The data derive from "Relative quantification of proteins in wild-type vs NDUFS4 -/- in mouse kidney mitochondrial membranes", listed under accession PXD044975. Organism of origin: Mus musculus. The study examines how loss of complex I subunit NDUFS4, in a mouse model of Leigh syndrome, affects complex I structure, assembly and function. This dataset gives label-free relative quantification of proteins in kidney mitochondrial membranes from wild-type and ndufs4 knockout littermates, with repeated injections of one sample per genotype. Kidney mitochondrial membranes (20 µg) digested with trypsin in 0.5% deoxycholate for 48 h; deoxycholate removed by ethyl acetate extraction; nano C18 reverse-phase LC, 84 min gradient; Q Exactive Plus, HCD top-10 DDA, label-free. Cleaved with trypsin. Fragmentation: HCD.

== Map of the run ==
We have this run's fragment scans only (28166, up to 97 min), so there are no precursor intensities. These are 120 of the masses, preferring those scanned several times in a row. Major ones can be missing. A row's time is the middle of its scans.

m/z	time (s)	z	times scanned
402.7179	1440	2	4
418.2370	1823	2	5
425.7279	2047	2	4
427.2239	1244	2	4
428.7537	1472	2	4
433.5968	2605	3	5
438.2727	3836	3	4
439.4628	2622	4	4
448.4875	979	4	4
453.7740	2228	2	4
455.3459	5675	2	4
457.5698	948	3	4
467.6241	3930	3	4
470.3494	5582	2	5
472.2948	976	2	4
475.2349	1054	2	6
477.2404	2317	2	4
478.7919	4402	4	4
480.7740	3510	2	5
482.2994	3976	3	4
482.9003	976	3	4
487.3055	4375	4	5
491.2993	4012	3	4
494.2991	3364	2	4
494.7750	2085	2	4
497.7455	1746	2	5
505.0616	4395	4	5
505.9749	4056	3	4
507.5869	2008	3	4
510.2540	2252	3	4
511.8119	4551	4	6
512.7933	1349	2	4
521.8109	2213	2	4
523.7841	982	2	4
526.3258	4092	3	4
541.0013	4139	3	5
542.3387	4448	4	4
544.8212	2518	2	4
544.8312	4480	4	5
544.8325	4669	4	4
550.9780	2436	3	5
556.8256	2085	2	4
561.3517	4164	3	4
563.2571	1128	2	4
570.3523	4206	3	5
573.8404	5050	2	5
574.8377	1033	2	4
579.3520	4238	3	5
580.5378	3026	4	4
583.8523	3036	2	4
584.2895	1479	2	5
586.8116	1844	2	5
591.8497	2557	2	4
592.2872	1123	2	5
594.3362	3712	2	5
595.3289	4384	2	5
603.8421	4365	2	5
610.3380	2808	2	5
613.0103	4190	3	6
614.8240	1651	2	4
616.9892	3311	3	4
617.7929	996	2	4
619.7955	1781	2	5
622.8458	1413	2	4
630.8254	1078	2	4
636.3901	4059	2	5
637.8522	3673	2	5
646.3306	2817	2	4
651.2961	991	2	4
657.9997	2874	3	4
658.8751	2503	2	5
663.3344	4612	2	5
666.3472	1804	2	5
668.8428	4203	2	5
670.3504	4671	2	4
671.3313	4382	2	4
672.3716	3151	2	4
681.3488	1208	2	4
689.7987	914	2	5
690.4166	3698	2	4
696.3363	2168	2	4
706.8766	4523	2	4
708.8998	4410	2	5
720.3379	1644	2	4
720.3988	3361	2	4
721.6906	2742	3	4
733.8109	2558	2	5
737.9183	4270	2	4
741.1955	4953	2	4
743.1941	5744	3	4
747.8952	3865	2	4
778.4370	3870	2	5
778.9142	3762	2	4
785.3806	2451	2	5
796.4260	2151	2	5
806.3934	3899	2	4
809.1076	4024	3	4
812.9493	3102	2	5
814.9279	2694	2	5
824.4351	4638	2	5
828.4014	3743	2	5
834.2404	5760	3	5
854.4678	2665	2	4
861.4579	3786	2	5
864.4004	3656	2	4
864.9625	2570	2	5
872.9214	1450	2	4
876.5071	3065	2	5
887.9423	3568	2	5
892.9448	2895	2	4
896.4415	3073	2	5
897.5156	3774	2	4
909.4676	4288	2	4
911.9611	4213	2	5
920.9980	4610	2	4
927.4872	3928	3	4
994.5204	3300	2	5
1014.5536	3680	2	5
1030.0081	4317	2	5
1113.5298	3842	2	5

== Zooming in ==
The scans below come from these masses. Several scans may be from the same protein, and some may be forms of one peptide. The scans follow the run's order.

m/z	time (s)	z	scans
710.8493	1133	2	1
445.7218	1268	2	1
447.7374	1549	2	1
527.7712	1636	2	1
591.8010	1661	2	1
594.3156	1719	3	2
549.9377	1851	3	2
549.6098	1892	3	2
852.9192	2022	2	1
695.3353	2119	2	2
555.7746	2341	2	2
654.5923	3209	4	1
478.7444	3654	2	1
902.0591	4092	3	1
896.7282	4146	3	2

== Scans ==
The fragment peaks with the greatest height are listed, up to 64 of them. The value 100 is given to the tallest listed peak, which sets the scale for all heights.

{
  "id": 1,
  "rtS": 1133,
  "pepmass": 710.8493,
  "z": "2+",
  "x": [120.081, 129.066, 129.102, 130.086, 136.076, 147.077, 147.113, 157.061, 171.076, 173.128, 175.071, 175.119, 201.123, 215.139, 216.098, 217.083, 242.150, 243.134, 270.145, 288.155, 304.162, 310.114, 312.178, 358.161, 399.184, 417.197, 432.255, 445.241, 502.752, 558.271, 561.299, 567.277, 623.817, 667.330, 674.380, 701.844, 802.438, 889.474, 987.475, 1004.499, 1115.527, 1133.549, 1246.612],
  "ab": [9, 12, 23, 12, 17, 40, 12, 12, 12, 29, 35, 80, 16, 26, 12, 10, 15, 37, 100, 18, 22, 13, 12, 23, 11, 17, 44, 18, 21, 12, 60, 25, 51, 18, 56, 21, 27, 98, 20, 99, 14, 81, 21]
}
Suggested sequence: SSLEDSQIEKER
Match confidence: 0.99
Peak identities:
| m/z | ion |
|---|---|
| 270.145 | b3-H2O |
| 1004.499 | y8 |
| 889.474 | y7 |
| 1133.549 | y9 |
| 175.119 | y1 |
| 561.299 | y4 |
| 674.380 | y5 |
| 623.817 | y10²⁺ |
| 432.255 | y3 |
| 147.077 | a2 |
| 243.134 | int. LE |
| 175.071 | b2 |
| 173.128 | int. SL-CO |
| 802.438 | y6 |
| 215.139 | int. LE-CO |
| 567.277 | y9²⁺ |
| 358.161 | int. LED |
| 304.162 | y2 |
| 502.752 | y8²⁺ |
| 1246.612 | y10 |
| 701.844 | parent-H2O²⁺ |
| 987.475 | y8-NH3 |
| 288.155 | b3 |
| 445.241 | y7²⁺ |
| 667.330 | y11²⁺ |
| 417.197 | b4 |
| 201.123 | int. SL |
| 242.150 | int. QI |
| 1115.527 | y9-H2O |
| 216.098 | int. SQ |
| 157.061 | b2-H2O |
| 558.271 | y9-H2O²⁺ |
| 399.184 | b4-H2O |

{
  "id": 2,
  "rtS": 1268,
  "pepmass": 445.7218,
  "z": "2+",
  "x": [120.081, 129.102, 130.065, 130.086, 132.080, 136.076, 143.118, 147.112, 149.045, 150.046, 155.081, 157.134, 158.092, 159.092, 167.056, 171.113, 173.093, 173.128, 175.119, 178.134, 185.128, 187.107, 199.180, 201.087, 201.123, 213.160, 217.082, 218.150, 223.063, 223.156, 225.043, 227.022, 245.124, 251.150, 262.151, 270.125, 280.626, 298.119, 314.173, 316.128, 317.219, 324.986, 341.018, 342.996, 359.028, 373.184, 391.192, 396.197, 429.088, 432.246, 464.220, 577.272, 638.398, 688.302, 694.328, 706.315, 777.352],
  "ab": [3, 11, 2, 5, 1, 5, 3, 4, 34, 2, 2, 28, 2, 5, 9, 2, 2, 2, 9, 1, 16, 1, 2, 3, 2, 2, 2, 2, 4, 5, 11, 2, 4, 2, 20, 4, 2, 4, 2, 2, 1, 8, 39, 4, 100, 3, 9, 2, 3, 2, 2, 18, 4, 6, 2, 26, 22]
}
Suggested sequence: LAEWESR
Match confidence: 0.99
Peak identities:
| m/z | ion |
|---|---|
| 157.134 | a2 |
| 706.315 | y5 |
| 777.352 | y6 |
| 262.151 | y2 |
| 577.272 | y4 |
| 185.128 | b2 |
| 175.119 | y1 |
| 391.192 | y3 |
| 688.302 | y5-H2O |
| 159.092 | immonium W |
| 245.124 | y2-NH3 |
| 373.184 | y3-H2O |
| 158.092 | y1-NH3 |
| 280.626 | y4-NH3²⁺ |
| 314.173 | b3 |

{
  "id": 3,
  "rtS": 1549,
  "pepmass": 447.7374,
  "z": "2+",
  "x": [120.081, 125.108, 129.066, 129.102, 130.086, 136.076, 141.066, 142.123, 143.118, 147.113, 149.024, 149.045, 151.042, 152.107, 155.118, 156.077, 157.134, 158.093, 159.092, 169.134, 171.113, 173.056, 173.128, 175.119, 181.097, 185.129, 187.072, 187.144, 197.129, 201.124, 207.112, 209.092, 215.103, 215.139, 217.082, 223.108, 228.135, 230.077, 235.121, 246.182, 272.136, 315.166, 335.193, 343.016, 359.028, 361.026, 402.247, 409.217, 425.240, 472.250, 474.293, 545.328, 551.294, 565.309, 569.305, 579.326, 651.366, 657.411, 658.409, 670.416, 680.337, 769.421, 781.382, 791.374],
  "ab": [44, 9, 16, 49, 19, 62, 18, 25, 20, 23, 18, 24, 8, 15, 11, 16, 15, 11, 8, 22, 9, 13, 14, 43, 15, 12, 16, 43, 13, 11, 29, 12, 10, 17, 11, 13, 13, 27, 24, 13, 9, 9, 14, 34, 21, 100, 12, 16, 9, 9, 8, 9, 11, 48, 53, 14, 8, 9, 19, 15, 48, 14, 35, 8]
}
Suggested sequence: LTDYLNR
Match confidence: 0.99
Peak identities:
| m/z | ion |
|---|---|
| 136.076 | immonium Y |
| 565.309 | y4 |
| 680.337 | y5 |
| 187.144 | a2 |
| 175.119 | y1 |
| 781.382 | y6 |
| 215.139 | b2 |
| 197.129 | b2-H2O |
| 402.247 | y3 |
| 158.093 | y1-NH3 |
| 272.136 | y2-NH3 |

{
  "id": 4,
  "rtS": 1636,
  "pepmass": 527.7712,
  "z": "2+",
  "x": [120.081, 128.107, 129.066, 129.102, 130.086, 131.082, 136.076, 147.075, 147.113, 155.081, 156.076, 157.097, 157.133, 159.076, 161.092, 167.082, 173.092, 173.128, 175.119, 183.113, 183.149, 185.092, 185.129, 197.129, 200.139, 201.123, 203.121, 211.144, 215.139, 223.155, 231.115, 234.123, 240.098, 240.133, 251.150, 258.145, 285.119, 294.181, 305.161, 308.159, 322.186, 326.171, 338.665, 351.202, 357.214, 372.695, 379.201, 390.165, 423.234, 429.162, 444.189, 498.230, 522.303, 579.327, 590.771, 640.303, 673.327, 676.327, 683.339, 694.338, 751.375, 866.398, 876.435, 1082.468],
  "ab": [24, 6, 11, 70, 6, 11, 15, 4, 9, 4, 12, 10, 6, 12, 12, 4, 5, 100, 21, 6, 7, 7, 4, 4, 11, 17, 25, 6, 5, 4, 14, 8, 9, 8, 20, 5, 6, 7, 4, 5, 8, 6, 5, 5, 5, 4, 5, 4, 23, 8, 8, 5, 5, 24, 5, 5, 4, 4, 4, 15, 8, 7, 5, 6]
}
Suggested sequence: MVLAAAGGVEH
Match confidence: 0.80
Peak identities:
| m/z | ion |
|---|---|
| 203.121 | a2 |
| 231.115 | b2 |
| 156.076 | y1 |
| 285.119 | y2 |
| 640.303 | y7 |
| 498.230 | y5 |

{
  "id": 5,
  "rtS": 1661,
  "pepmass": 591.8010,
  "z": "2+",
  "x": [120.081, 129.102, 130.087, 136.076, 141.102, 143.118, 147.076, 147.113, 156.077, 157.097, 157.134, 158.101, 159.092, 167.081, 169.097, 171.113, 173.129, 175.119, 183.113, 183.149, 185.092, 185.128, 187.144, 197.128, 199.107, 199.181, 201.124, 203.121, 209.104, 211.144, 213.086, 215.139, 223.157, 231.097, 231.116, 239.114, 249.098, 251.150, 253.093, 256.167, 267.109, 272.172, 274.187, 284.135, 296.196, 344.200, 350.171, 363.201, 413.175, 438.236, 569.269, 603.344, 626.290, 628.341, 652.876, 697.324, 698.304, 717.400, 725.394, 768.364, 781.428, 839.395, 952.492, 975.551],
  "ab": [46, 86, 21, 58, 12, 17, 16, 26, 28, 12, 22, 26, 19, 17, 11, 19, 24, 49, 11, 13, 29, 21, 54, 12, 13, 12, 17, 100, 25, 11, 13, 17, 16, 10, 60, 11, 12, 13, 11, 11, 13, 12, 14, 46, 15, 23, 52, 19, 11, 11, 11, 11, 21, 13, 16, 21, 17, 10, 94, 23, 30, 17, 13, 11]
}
Suggested sequence: MVLAAAGGVEHQ
Match confidence: 0.99
Peak identities:
| m/z | ion |
|---|---|
| 203.121 | a2 |
| 231.116 | b2 |
| 284.135 | y2 |
| 344.200 | b3 |
| 768.364 | y8 |
| 626.290 | y6 |
| 697.324 | y7 |
| 839.395 | y9 |
| 147.076 | y1 |
| 952.492 | y10 |
| 267.109 | y2-NH3 |
| 256.167 | int. LAA |
| 413.175 | y3 |
| 569.269 | y5 |

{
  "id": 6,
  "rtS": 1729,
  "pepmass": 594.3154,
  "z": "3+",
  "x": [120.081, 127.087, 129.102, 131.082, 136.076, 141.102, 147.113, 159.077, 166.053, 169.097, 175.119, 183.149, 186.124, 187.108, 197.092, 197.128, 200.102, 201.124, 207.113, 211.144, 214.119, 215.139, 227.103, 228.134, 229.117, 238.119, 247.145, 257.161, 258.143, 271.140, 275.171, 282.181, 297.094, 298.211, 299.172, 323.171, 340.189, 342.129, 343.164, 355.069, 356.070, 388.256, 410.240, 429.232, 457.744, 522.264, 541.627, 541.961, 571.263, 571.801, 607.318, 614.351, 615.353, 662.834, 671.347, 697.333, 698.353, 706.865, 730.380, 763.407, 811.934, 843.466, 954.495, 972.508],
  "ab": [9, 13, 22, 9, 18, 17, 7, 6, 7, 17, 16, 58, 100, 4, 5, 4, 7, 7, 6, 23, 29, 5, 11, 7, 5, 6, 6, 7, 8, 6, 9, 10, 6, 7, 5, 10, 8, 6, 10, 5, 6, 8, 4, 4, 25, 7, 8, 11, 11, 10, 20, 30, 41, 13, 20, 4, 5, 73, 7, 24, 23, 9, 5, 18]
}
Suggested sequence: GTPLAQAVEGPSENVRR
Match confidence: 0.99
Peak identities:
| m/z | ion |
|---|---|
| 706.865 | y13²⁺ |
| 457.744 | y8²⁺ |
| 763.407 | y14²⁺ |
| 811.934 | y15²⁺ |
| 607.318 | y11²⁺ |
| 671.347 | y12²⁺ |
| 175.119 | y1 |
| 662.834 | y12-NH3²⁺ |
| 541.961 | y15³⁺ iso1 |
| 343.164 | int. ENV |
| 282.181 | int. PLA |
| 571.801 | y10²⁺ |
| 131.082 | a2 |
| 541.627 | y15³⁺ |
| 228.134 | a3 |
| 522.264 | y9²⁺ |
| 238.119 | b3-H2O |
| 159.077 | b2 |
| 271.140 | int. AQA |
| 698.353 | y13-NH3²⁺ |
| 299.172 | int. QAV |
| 410.240 | int. PLAQ |
| 429.232 | y7²⁺ |

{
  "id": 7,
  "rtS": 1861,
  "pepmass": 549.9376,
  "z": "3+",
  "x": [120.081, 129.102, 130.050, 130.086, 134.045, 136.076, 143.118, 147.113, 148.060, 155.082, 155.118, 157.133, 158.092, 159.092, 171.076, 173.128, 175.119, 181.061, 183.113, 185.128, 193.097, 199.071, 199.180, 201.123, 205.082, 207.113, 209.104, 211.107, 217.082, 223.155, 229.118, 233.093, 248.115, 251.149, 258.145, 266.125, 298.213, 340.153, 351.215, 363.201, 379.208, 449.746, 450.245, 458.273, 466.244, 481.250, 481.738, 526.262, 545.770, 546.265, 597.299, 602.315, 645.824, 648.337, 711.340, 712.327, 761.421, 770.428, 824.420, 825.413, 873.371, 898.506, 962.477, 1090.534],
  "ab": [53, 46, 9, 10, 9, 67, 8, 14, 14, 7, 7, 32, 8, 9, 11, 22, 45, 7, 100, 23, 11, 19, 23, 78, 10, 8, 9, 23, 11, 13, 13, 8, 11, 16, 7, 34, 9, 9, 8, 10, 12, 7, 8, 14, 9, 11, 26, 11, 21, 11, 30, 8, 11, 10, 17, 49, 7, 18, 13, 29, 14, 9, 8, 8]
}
Suggested sequence: EVESIGAHLN[Deamidated]AYSTR
Match confidence: 0.98
Peak identities:
| m/z | ion |
|---|---|
| 201.123 | a2 |
| 136.076 | immonium Y |
| 712.327 | y6 |
| 175.119 | y1 |
| 266.125 | int. GAH |
| 597.299 | y5 |
| 825.413 | y7 |
| 481.738 | y8²⁺ |
| 211.107 | b2-H2O |
| 545.770 | y10²⁺ |
| 229.118 | b2 |
| 379.208 | int. IGAH |
| 645.824 | y12²⁺ |
| 526.262 | y4 |
| 363.201 | y3 |
| 340.153 | b3-H2O |
| 158.092 | y1-NH3 |
| 602.315 | y11²⁺ |
| 1090.534 | y10 |
| 962.477 | y8 |
| 258.145 | int. SIG |

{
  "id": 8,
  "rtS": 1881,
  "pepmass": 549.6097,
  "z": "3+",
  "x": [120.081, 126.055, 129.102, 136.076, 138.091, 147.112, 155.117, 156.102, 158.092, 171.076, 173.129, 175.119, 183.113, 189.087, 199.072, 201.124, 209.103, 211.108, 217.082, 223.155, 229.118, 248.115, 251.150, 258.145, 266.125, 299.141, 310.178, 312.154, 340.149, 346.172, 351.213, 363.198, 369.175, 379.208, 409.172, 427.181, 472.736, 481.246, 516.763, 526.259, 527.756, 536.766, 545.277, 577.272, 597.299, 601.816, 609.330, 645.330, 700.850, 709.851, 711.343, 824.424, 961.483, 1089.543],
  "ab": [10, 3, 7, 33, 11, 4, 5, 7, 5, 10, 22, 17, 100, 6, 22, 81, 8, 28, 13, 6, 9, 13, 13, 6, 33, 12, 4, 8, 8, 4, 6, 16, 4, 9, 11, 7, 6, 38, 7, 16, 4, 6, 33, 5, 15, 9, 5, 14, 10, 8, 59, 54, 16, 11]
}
Compared with scan 7, the neutral mass is about 0.98 Da lighter. The peaks in common include that scan's b2, y1, y3, y4 and y5. Shifted by that mass, divided by the ion's charge: scan 7's y6 to 711.343, y7 to 824.424, y8 to 961.483, y8²⁺ to 481.246, y10 to 1089.543.
Suggested sequence: EVESIGAHLNAYSTR
Match confidence: 0.99
Peak identities:
| m/z | ion |
|---|---|
| 201.124 | a2 |
| 711.343 | y6 |
| 824.424 | y7 |
| 481.246 | y8²⁺ |
| 136.076 | immonium Y |
| 266.125 | int. GAH |
| 545.277 | y10²⁺ |
| 211.108 | b2-H2O |
| 199.072 | int. ES-H2O |
| 175.119 | y1 |
| 526.259 | y4 |
| 961.483 | y8 |
| 363.198 | y3 |
| 597.299 | y5 |
| 645.330 | y12²⁺ |
| 251.150 | int. HL |
| 217.082 | int. ES |
| 1089.543 | y10 |
| 171.076 | int. ST-H2O |
| 700.850 | y13-H2O²⁺ |
| 229.118 | b2 |
| 379.208 | int. IGAH |
| 601.816 | y11²⁺ |
| 709.851 | y13²⁺ |
| 340.149 | b3-H2O |
| 209.103 | int. AH |
| 516.763 | y9²⁺ |
| 427.181 | b4-H2O |
| 536.766 | y10-NH3²⁺ |
| 223.155 | int. HL-CO |
| 258.145 | int. SIG |
| 189.087 | int. ST |
| 472.736 | y8-NH3²⁺ |
| 158.092 | y1-NH3 |
| 346.172 | y3-NH3 |

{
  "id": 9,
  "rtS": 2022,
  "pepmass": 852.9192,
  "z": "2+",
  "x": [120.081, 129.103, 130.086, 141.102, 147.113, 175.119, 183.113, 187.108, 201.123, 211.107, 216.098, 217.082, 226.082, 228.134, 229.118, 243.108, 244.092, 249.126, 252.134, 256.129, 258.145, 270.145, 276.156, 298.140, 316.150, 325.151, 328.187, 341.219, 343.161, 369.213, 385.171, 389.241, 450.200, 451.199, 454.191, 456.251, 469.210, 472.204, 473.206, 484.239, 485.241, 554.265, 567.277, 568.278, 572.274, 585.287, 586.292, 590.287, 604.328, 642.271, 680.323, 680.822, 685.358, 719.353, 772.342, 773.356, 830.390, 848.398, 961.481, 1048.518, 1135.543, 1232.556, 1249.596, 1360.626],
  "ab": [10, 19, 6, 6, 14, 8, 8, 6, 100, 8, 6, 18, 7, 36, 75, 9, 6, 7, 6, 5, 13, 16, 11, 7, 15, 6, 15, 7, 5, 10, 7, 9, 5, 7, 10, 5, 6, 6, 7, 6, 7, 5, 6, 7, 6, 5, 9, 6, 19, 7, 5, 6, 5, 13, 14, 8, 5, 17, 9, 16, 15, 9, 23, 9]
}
Suggested sequence: DIVQNSSLEDSQIEK
Match confidence: 0.99
Peak identities:
| m/z | ion |
|---|---|
| 201.123 | a2 |
| 229.118 | b2 |
| 228.134 | int. VQ |
| 1249.596 | y11 |
| 604.328 | y5 |
| 129.103 | y1-H2O |
| 848.398 | y7 |
| 1048.518 | y9 |
| 328.187 | b3 |
| 1135.543 | y10 |
| 147.113 | y1 |
| 719.353 | y6 |
| 258.145 | y2-H2O |
| 276.156 | y2 |
| 1360.626 | y12-NH3 |
| 1232.556 | y11-NH3 |
| 243.108 | int. QN |
| 389.241 | y3 |
| 961.481 | y8 |
| 211.107 | b2-H2O |
| 341.219 | int. IVQ |
| 568.278 | y10²⁺ |
| 680.822 | y12-NH3²⁺ |
| 130.086 | y1-NH3 |
| 216.098 | int. SQ |
| 830.390 | y7-H2O |
| 680.323 | y12-H2O²⁺ |
| 456.251 | b4 |

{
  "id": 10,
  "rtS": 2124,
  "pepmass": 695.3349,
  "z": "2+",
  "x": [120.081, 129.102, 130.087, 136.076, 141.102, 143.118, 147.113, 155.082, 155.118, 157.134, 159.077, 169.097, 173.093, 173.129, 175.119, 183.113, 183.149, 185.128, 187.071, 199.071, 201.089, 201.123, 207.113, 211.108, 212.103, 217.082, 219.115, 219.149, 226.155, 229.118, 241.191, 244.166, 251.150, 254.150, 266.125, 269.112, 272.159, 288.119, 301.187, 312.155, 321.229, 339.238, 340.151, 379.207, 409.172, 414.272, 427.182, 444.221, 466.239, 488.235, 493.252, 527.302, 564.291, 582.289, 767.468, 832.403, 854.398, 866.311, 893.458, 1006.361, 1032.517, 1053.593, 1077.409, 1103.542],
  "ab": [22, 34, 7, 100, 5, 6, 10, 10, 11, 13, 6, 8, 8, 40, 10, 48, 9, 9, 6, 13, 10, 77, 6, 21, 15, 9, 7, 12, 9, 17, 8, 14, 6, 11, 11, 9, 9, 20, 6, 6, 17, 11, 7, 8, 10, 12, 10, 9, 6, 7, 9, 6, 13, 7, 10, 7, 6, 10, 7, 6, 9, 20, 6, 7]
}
Against scan 8, the neutral mass is about 257.15 Da lighter. Shared peaks include that scan's b2. Moved by the same mass: scan 8's y4 to 269.112 (y2 here), y5 to 340.151 (y3 here), y10 to 832.403 (y8 here).
Suggested sequence: EVESIGAHLNAYS
Match confidence: 0.60
Peak identities:
| m/z | ion |
|---|---|
| 136.076 | immonium Y |
| 201.123 | a2 |
| 211.108 | b2-H2O |
| 229.118 | b2 |
| 266.125 | int. GAH |
| 427.182 | b4-H2O |
| 269.112 | y2 |
| 1032.517 | y10 |
| 379.207 | int. IGAH |
| 340.151 | y3 |
| 1103.542 | b11-H2O |
| 832.403 | y8 |

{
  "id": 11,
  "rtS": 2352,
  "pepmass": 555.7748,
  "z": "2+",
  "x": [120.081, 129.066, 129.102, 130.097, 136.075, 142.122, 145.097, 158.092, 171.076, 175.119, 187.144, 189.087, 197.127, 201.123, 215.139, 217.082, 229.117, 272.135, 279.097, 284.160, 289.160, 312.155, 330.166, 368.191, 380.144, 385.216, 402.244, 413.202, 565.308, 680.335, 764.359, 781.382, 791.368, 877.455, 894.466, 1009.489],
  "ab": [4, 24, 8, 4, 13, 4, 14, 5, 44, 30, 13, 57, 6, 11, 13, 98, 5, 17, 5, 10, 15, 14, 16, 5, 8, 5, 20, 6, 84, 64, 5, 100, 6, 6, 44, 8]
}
Compared with scan 3, the neutral mass is about 216.07 Da heavier. Recurring here: that scan's y1, y3, y4, y5 and y6.
Suggested sequence: TDLTDYLNR
Match confidence: 0.99
Peak identities:
| m/z | ion |
|---|---|
| 781.382 | y6 |
| 217.082 | b2 |
| 565.308 | y4 |
| 680.335 | y5 |
| 189.087 | a2 |
| 894.466 | y7 |
| 175.119 | y1 |
| 402.244 | y3 |
| 272.135 | y2-NH3 |
| 330.166 | b3 |
| 289.160 | y2 |
| 312.155 | b3-H2O |
| 215.139 | int. LT |
| 136.075 | immonium Y |
| 187.144 | int. LT-CO |
| 201.123 | int. DL-CO |
| 380.144 | int. TDY |
| 1009.489 | y8 |
| 413.202 | b4-H2O |
| 197.127 | int. LT-H2O |
| 385.216 | y3-NH3 |
| 764.359 | y6-NH3 |
| 229.117 | int. DL |
| 279.097 | int. DY |
| 158.092 | y1-NH3 |

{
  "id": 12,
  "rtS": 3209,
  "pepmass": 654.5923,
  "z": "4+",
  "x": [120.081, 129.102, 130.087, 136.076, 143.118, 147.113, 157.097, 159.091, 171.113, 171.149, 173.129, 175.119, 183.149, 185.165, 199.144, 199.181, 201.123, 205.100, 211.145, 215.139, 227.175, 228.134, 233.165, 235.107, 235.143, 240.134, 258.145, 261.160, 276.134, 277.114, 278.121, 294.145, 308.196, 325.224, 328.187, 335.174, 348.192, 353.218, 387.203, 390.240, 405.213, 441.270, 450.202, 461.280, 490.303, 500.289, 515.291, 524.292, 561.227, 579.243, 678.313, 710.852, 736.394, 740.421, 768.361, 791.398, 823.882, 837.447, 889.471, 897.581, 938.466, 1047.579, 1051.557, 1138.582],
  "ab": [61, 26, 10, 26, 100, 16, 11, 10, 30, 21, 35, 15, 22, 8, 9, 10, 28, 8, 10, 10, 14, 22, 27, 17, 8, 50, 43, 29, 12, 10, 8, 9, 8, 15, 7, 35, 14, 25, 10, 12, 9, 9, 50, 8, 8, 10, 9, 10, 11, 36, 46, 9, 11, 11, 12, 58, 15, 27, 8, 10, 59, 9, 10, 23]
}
Suggested sequence: VVELLADIVQN[Deamidated]SSLEDSQIEKER
Match confidence: 0.80
Peak identities:
| m/z | ion |
|---|---|
| 938.466 | y16²⁺ |
| 171.149 | a2 |
| 823.882 | y14-NH3²⁺ |
| 175.119 | y1 |
| 768.361 | y13²⁺ |
| 740.421 | b7 |
| 710.852 | y12²⁺ |
| 199.144 | b2 |
| 441.270 | b4 |
| 889.471 | y7 |
| 328.187 | b3 |

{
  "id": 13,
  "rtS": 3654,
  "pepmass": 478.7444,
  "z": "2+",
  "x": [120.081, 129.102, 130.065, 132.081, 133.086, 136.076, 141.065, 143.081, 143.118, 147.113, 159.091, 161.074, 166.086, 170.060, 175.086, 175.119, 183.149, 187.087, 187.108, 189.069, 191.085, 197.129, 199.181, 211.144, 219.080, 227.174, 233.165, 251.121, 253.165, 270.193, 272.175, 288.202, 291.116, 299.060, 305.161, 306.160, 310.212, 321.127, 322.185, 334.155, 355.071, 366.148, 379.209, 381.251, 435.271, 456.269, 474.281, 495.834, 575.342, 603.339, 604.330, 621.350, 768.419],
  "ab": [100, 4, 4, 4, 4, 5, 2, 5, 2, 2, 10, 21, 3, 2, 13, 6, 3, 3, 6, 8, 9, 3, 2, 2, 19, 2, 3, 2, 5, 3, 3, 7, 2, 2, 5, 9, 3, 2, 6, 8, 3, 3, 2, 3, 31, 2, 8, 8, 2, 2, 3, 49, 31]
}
Suggested sequence: GMFWLRF
Match confidence: 0.98
Peak identities:
| m/z | ion |
|---|---|
| 120.081 | immonium F |
| 621.350 | y4 |
| 768.419 | y5 |
| 435.271 | y3 |
| 161.074 | a2 |
| 159.091 | immonium W |
| 306.160 | int. FW-CO |
| 334.155 | int. FW |
| 189.069 | b2 |
| 322.185 | y2 |
| 305.161 | y2-NH3 |
| 166.086 | y1 |
| 270.193 | int. LR |
| 456.269 | int. WLR |
| 603.339 | y4-H2O |

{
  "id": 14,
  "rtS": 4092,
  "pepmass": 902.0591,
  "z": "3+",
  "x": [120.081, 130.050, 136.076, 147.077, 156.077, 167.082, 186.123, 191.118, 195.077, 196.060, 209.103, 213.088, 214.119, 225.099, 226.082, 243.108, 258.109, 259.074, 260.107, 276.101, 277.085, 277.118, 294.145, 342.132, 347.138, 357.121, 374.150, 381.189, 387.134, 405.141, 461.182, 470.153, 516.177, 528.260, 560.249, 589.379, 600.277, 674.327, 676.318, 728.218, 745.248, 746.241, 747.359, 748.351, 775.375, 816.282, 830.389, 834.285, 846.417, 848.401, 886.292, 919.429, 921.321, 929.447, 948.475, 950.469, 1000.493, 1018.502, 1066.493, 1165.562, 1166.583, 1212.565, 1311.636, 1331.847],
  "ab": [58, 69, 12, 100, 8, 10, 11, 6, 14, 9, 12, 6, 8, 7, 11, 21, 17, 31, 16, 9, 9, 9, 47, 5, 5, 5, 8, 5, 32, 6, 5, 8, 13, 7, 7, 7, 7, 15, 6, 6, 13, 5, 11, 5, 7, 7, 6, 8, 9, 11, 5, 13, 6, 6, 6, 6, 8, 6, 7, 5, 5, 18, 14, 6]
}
Suggested sequence: EM[Oxidation]QENDASMQNVVFDYLHATAFQ
Match confidence: 0.90
Peak identities:
| m/z | ion |
|---|---|
| 147.077 | y1 |
| 130.050 | y1-NH3 |
| 120.081 | immonium F |
| 294.145 | y2 |
| 387.134 | b3-H2O |
| 259.074 | b2-H2O |
| 243.108 | int. QN |
| 1212.565 | y10 |
| 258.109 | int. QE |
| 260.107 | int. MQ |
| 674.327 | y6 |
| 1311.636 | y11 |
| 745.248 | b6-H2O |
| 516.177 | b4-H2O |
| 209.103 | int. HA |
| 136.076 | immonium Y |
| 186.123 | int. NV-CO |
| 277.085 | b2 |
| 276.101 | int. M[Oxidation]Q |
| 277.118 | y2-NH3 |
| 834.285 | b7 |
| 374.150 | int. MQN |
| 214.119 | int. NV |
| 816.282 | b7-H2O |
| 213.088 | b2-CH4SO |
| 405.141 | b3 |
| 950.469 | y8 |
| 921.321 | b8 |
| 746.241 | b6-NH3 |
| 461.182 | int. SMQN |
| 381.189 | int. HATA |
| 347.138 | int. SMQ |

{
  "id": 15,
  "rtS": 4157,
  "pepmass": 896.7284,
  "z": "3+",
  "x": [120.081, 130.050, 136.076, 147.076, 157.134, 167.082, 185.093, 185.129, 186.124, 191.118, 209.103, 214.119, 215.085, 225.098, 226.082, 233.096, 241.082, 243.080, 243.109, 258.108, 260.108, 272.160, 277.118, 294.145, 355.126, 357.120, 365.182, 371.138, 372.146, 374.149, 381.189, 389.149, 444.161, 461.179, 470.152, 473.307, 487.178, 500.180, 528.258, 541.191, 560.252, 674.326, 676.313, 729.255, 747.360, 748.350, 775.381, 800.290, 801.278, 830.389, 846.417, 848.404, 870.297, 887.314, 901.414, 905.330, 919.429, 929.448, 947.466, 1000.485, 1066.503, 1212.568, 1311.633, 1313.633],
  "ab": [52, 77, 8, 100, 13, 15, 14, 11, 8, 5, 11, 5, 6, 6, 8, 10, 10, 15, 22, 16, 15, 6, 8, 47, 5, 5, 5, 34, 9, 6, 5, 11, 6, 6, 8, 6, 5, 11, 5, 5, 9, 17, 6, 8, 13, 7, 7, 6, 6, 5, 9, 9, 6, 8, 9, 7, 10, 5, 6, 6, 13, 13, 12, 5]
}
Compared with scan 14, this peptide measures about 15.99 Da lighter. Recurring here: scan 14's y1, y2, y6, y10 and y11. Shifted by that mass: that scan's b3 to 389.149, b8 to 905.330.
Suggested sequence: EMQENDASMQNVVFDYLHATAFQ
Match confidence: 0.90
Peak identities:
| m/z | ion |
|---|---|
| 147.076 | y1 |
| 130.050 | y1-NH3 |
| 120.081 | immonium F |
| 294.145 | y2 |
| 371.138 | b3-H2O |
| 243.109 | int. QN |
| 674.326 | y6 |
| 258.108 | int. QE |
| 260.108 | int. MQ |
| 243.080 | b2-H2O |
| 1212.568 | y10 |
| 1311.633 | y11 |
| 209.103 | int. HA |
| 389.149 | b3 |
| 500.180 | b4-H2O |
| 233.096 | a2 |
| 186.124 | int. NV-CO |
| 136.076 | immonium Y |
| 729.255 | b6-H2O |
| 277.118 | y2-NH3 |
| 887.314 | b8-H2O |
| 905.330 | b8 |
| 374.149 | int. MQN |
| 800.290 | b7-H2O |
| 461.179 | int. SMQN |
| 801.278 | b7-NH3 |
| 381.189 | int. HATA |
| 214.119 | int. NV |
| 365.182 | y3 |
| 487.178 | int. QEND |

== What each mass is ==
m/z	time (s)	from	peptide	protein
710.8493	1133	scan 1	SSLEDSQIEKER	Uqcrc1
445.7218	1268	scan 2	LAEWESR	Uqcrc1
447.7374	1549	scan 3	LTDYLNR	Uqcrc1
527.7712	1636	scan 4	MVLAAAGGVEH (uncertain)	Uqcrc1, if the peptide is right
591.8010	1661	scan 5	MVLAAAGGVEHQ	Uqcrc1
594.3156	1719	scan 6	GTPLAQAVEGPSENVRR	Uqcrc1
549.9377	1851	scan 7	EVESIGAHLN[Deamidated]AYSTR	Uqcrc1
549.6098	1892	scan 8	EVESIGAHLNAYSTR	Uqcrc1
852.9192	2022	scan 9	DIVQNSSLEDSQIEK	Uqcrc1
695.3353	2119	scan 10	EVESIGAHLNAYS (uncertain)	Uqcrc1, if the peptide is right
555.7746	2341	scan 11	TDLTDYLNR	Uqcrc1
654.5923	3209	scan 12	VVELLADIVQN[Deamidated]SSLEDSQIEKER (uncertain)	Uqcrc1, if the peptide is right
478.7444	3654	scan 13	GMFWLRF	Uqcrc1
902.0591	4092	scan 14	EM[Oxidation]QENDASMQNVVFDYLHATAFQ	Uqcrc1
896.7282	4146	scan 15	EMQENDASMQNVVFDYLHATAFQ	Uqcrc1

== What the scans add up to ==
- Scans 1, 2, 3, 5, 6, 7, 8, 9, 11, 13, 14 and 15: 10 peptides of Cytochrome b-c1 complex subunit 1, mitochondrial (Uqcrc1, Q9CZ13). These scans cover residues 112-126, 149-165, 171-210, 214-222, 229-240, 426-432 and 474-480 of its 480 residues. Scans 4, 10 and 12 may belong here too.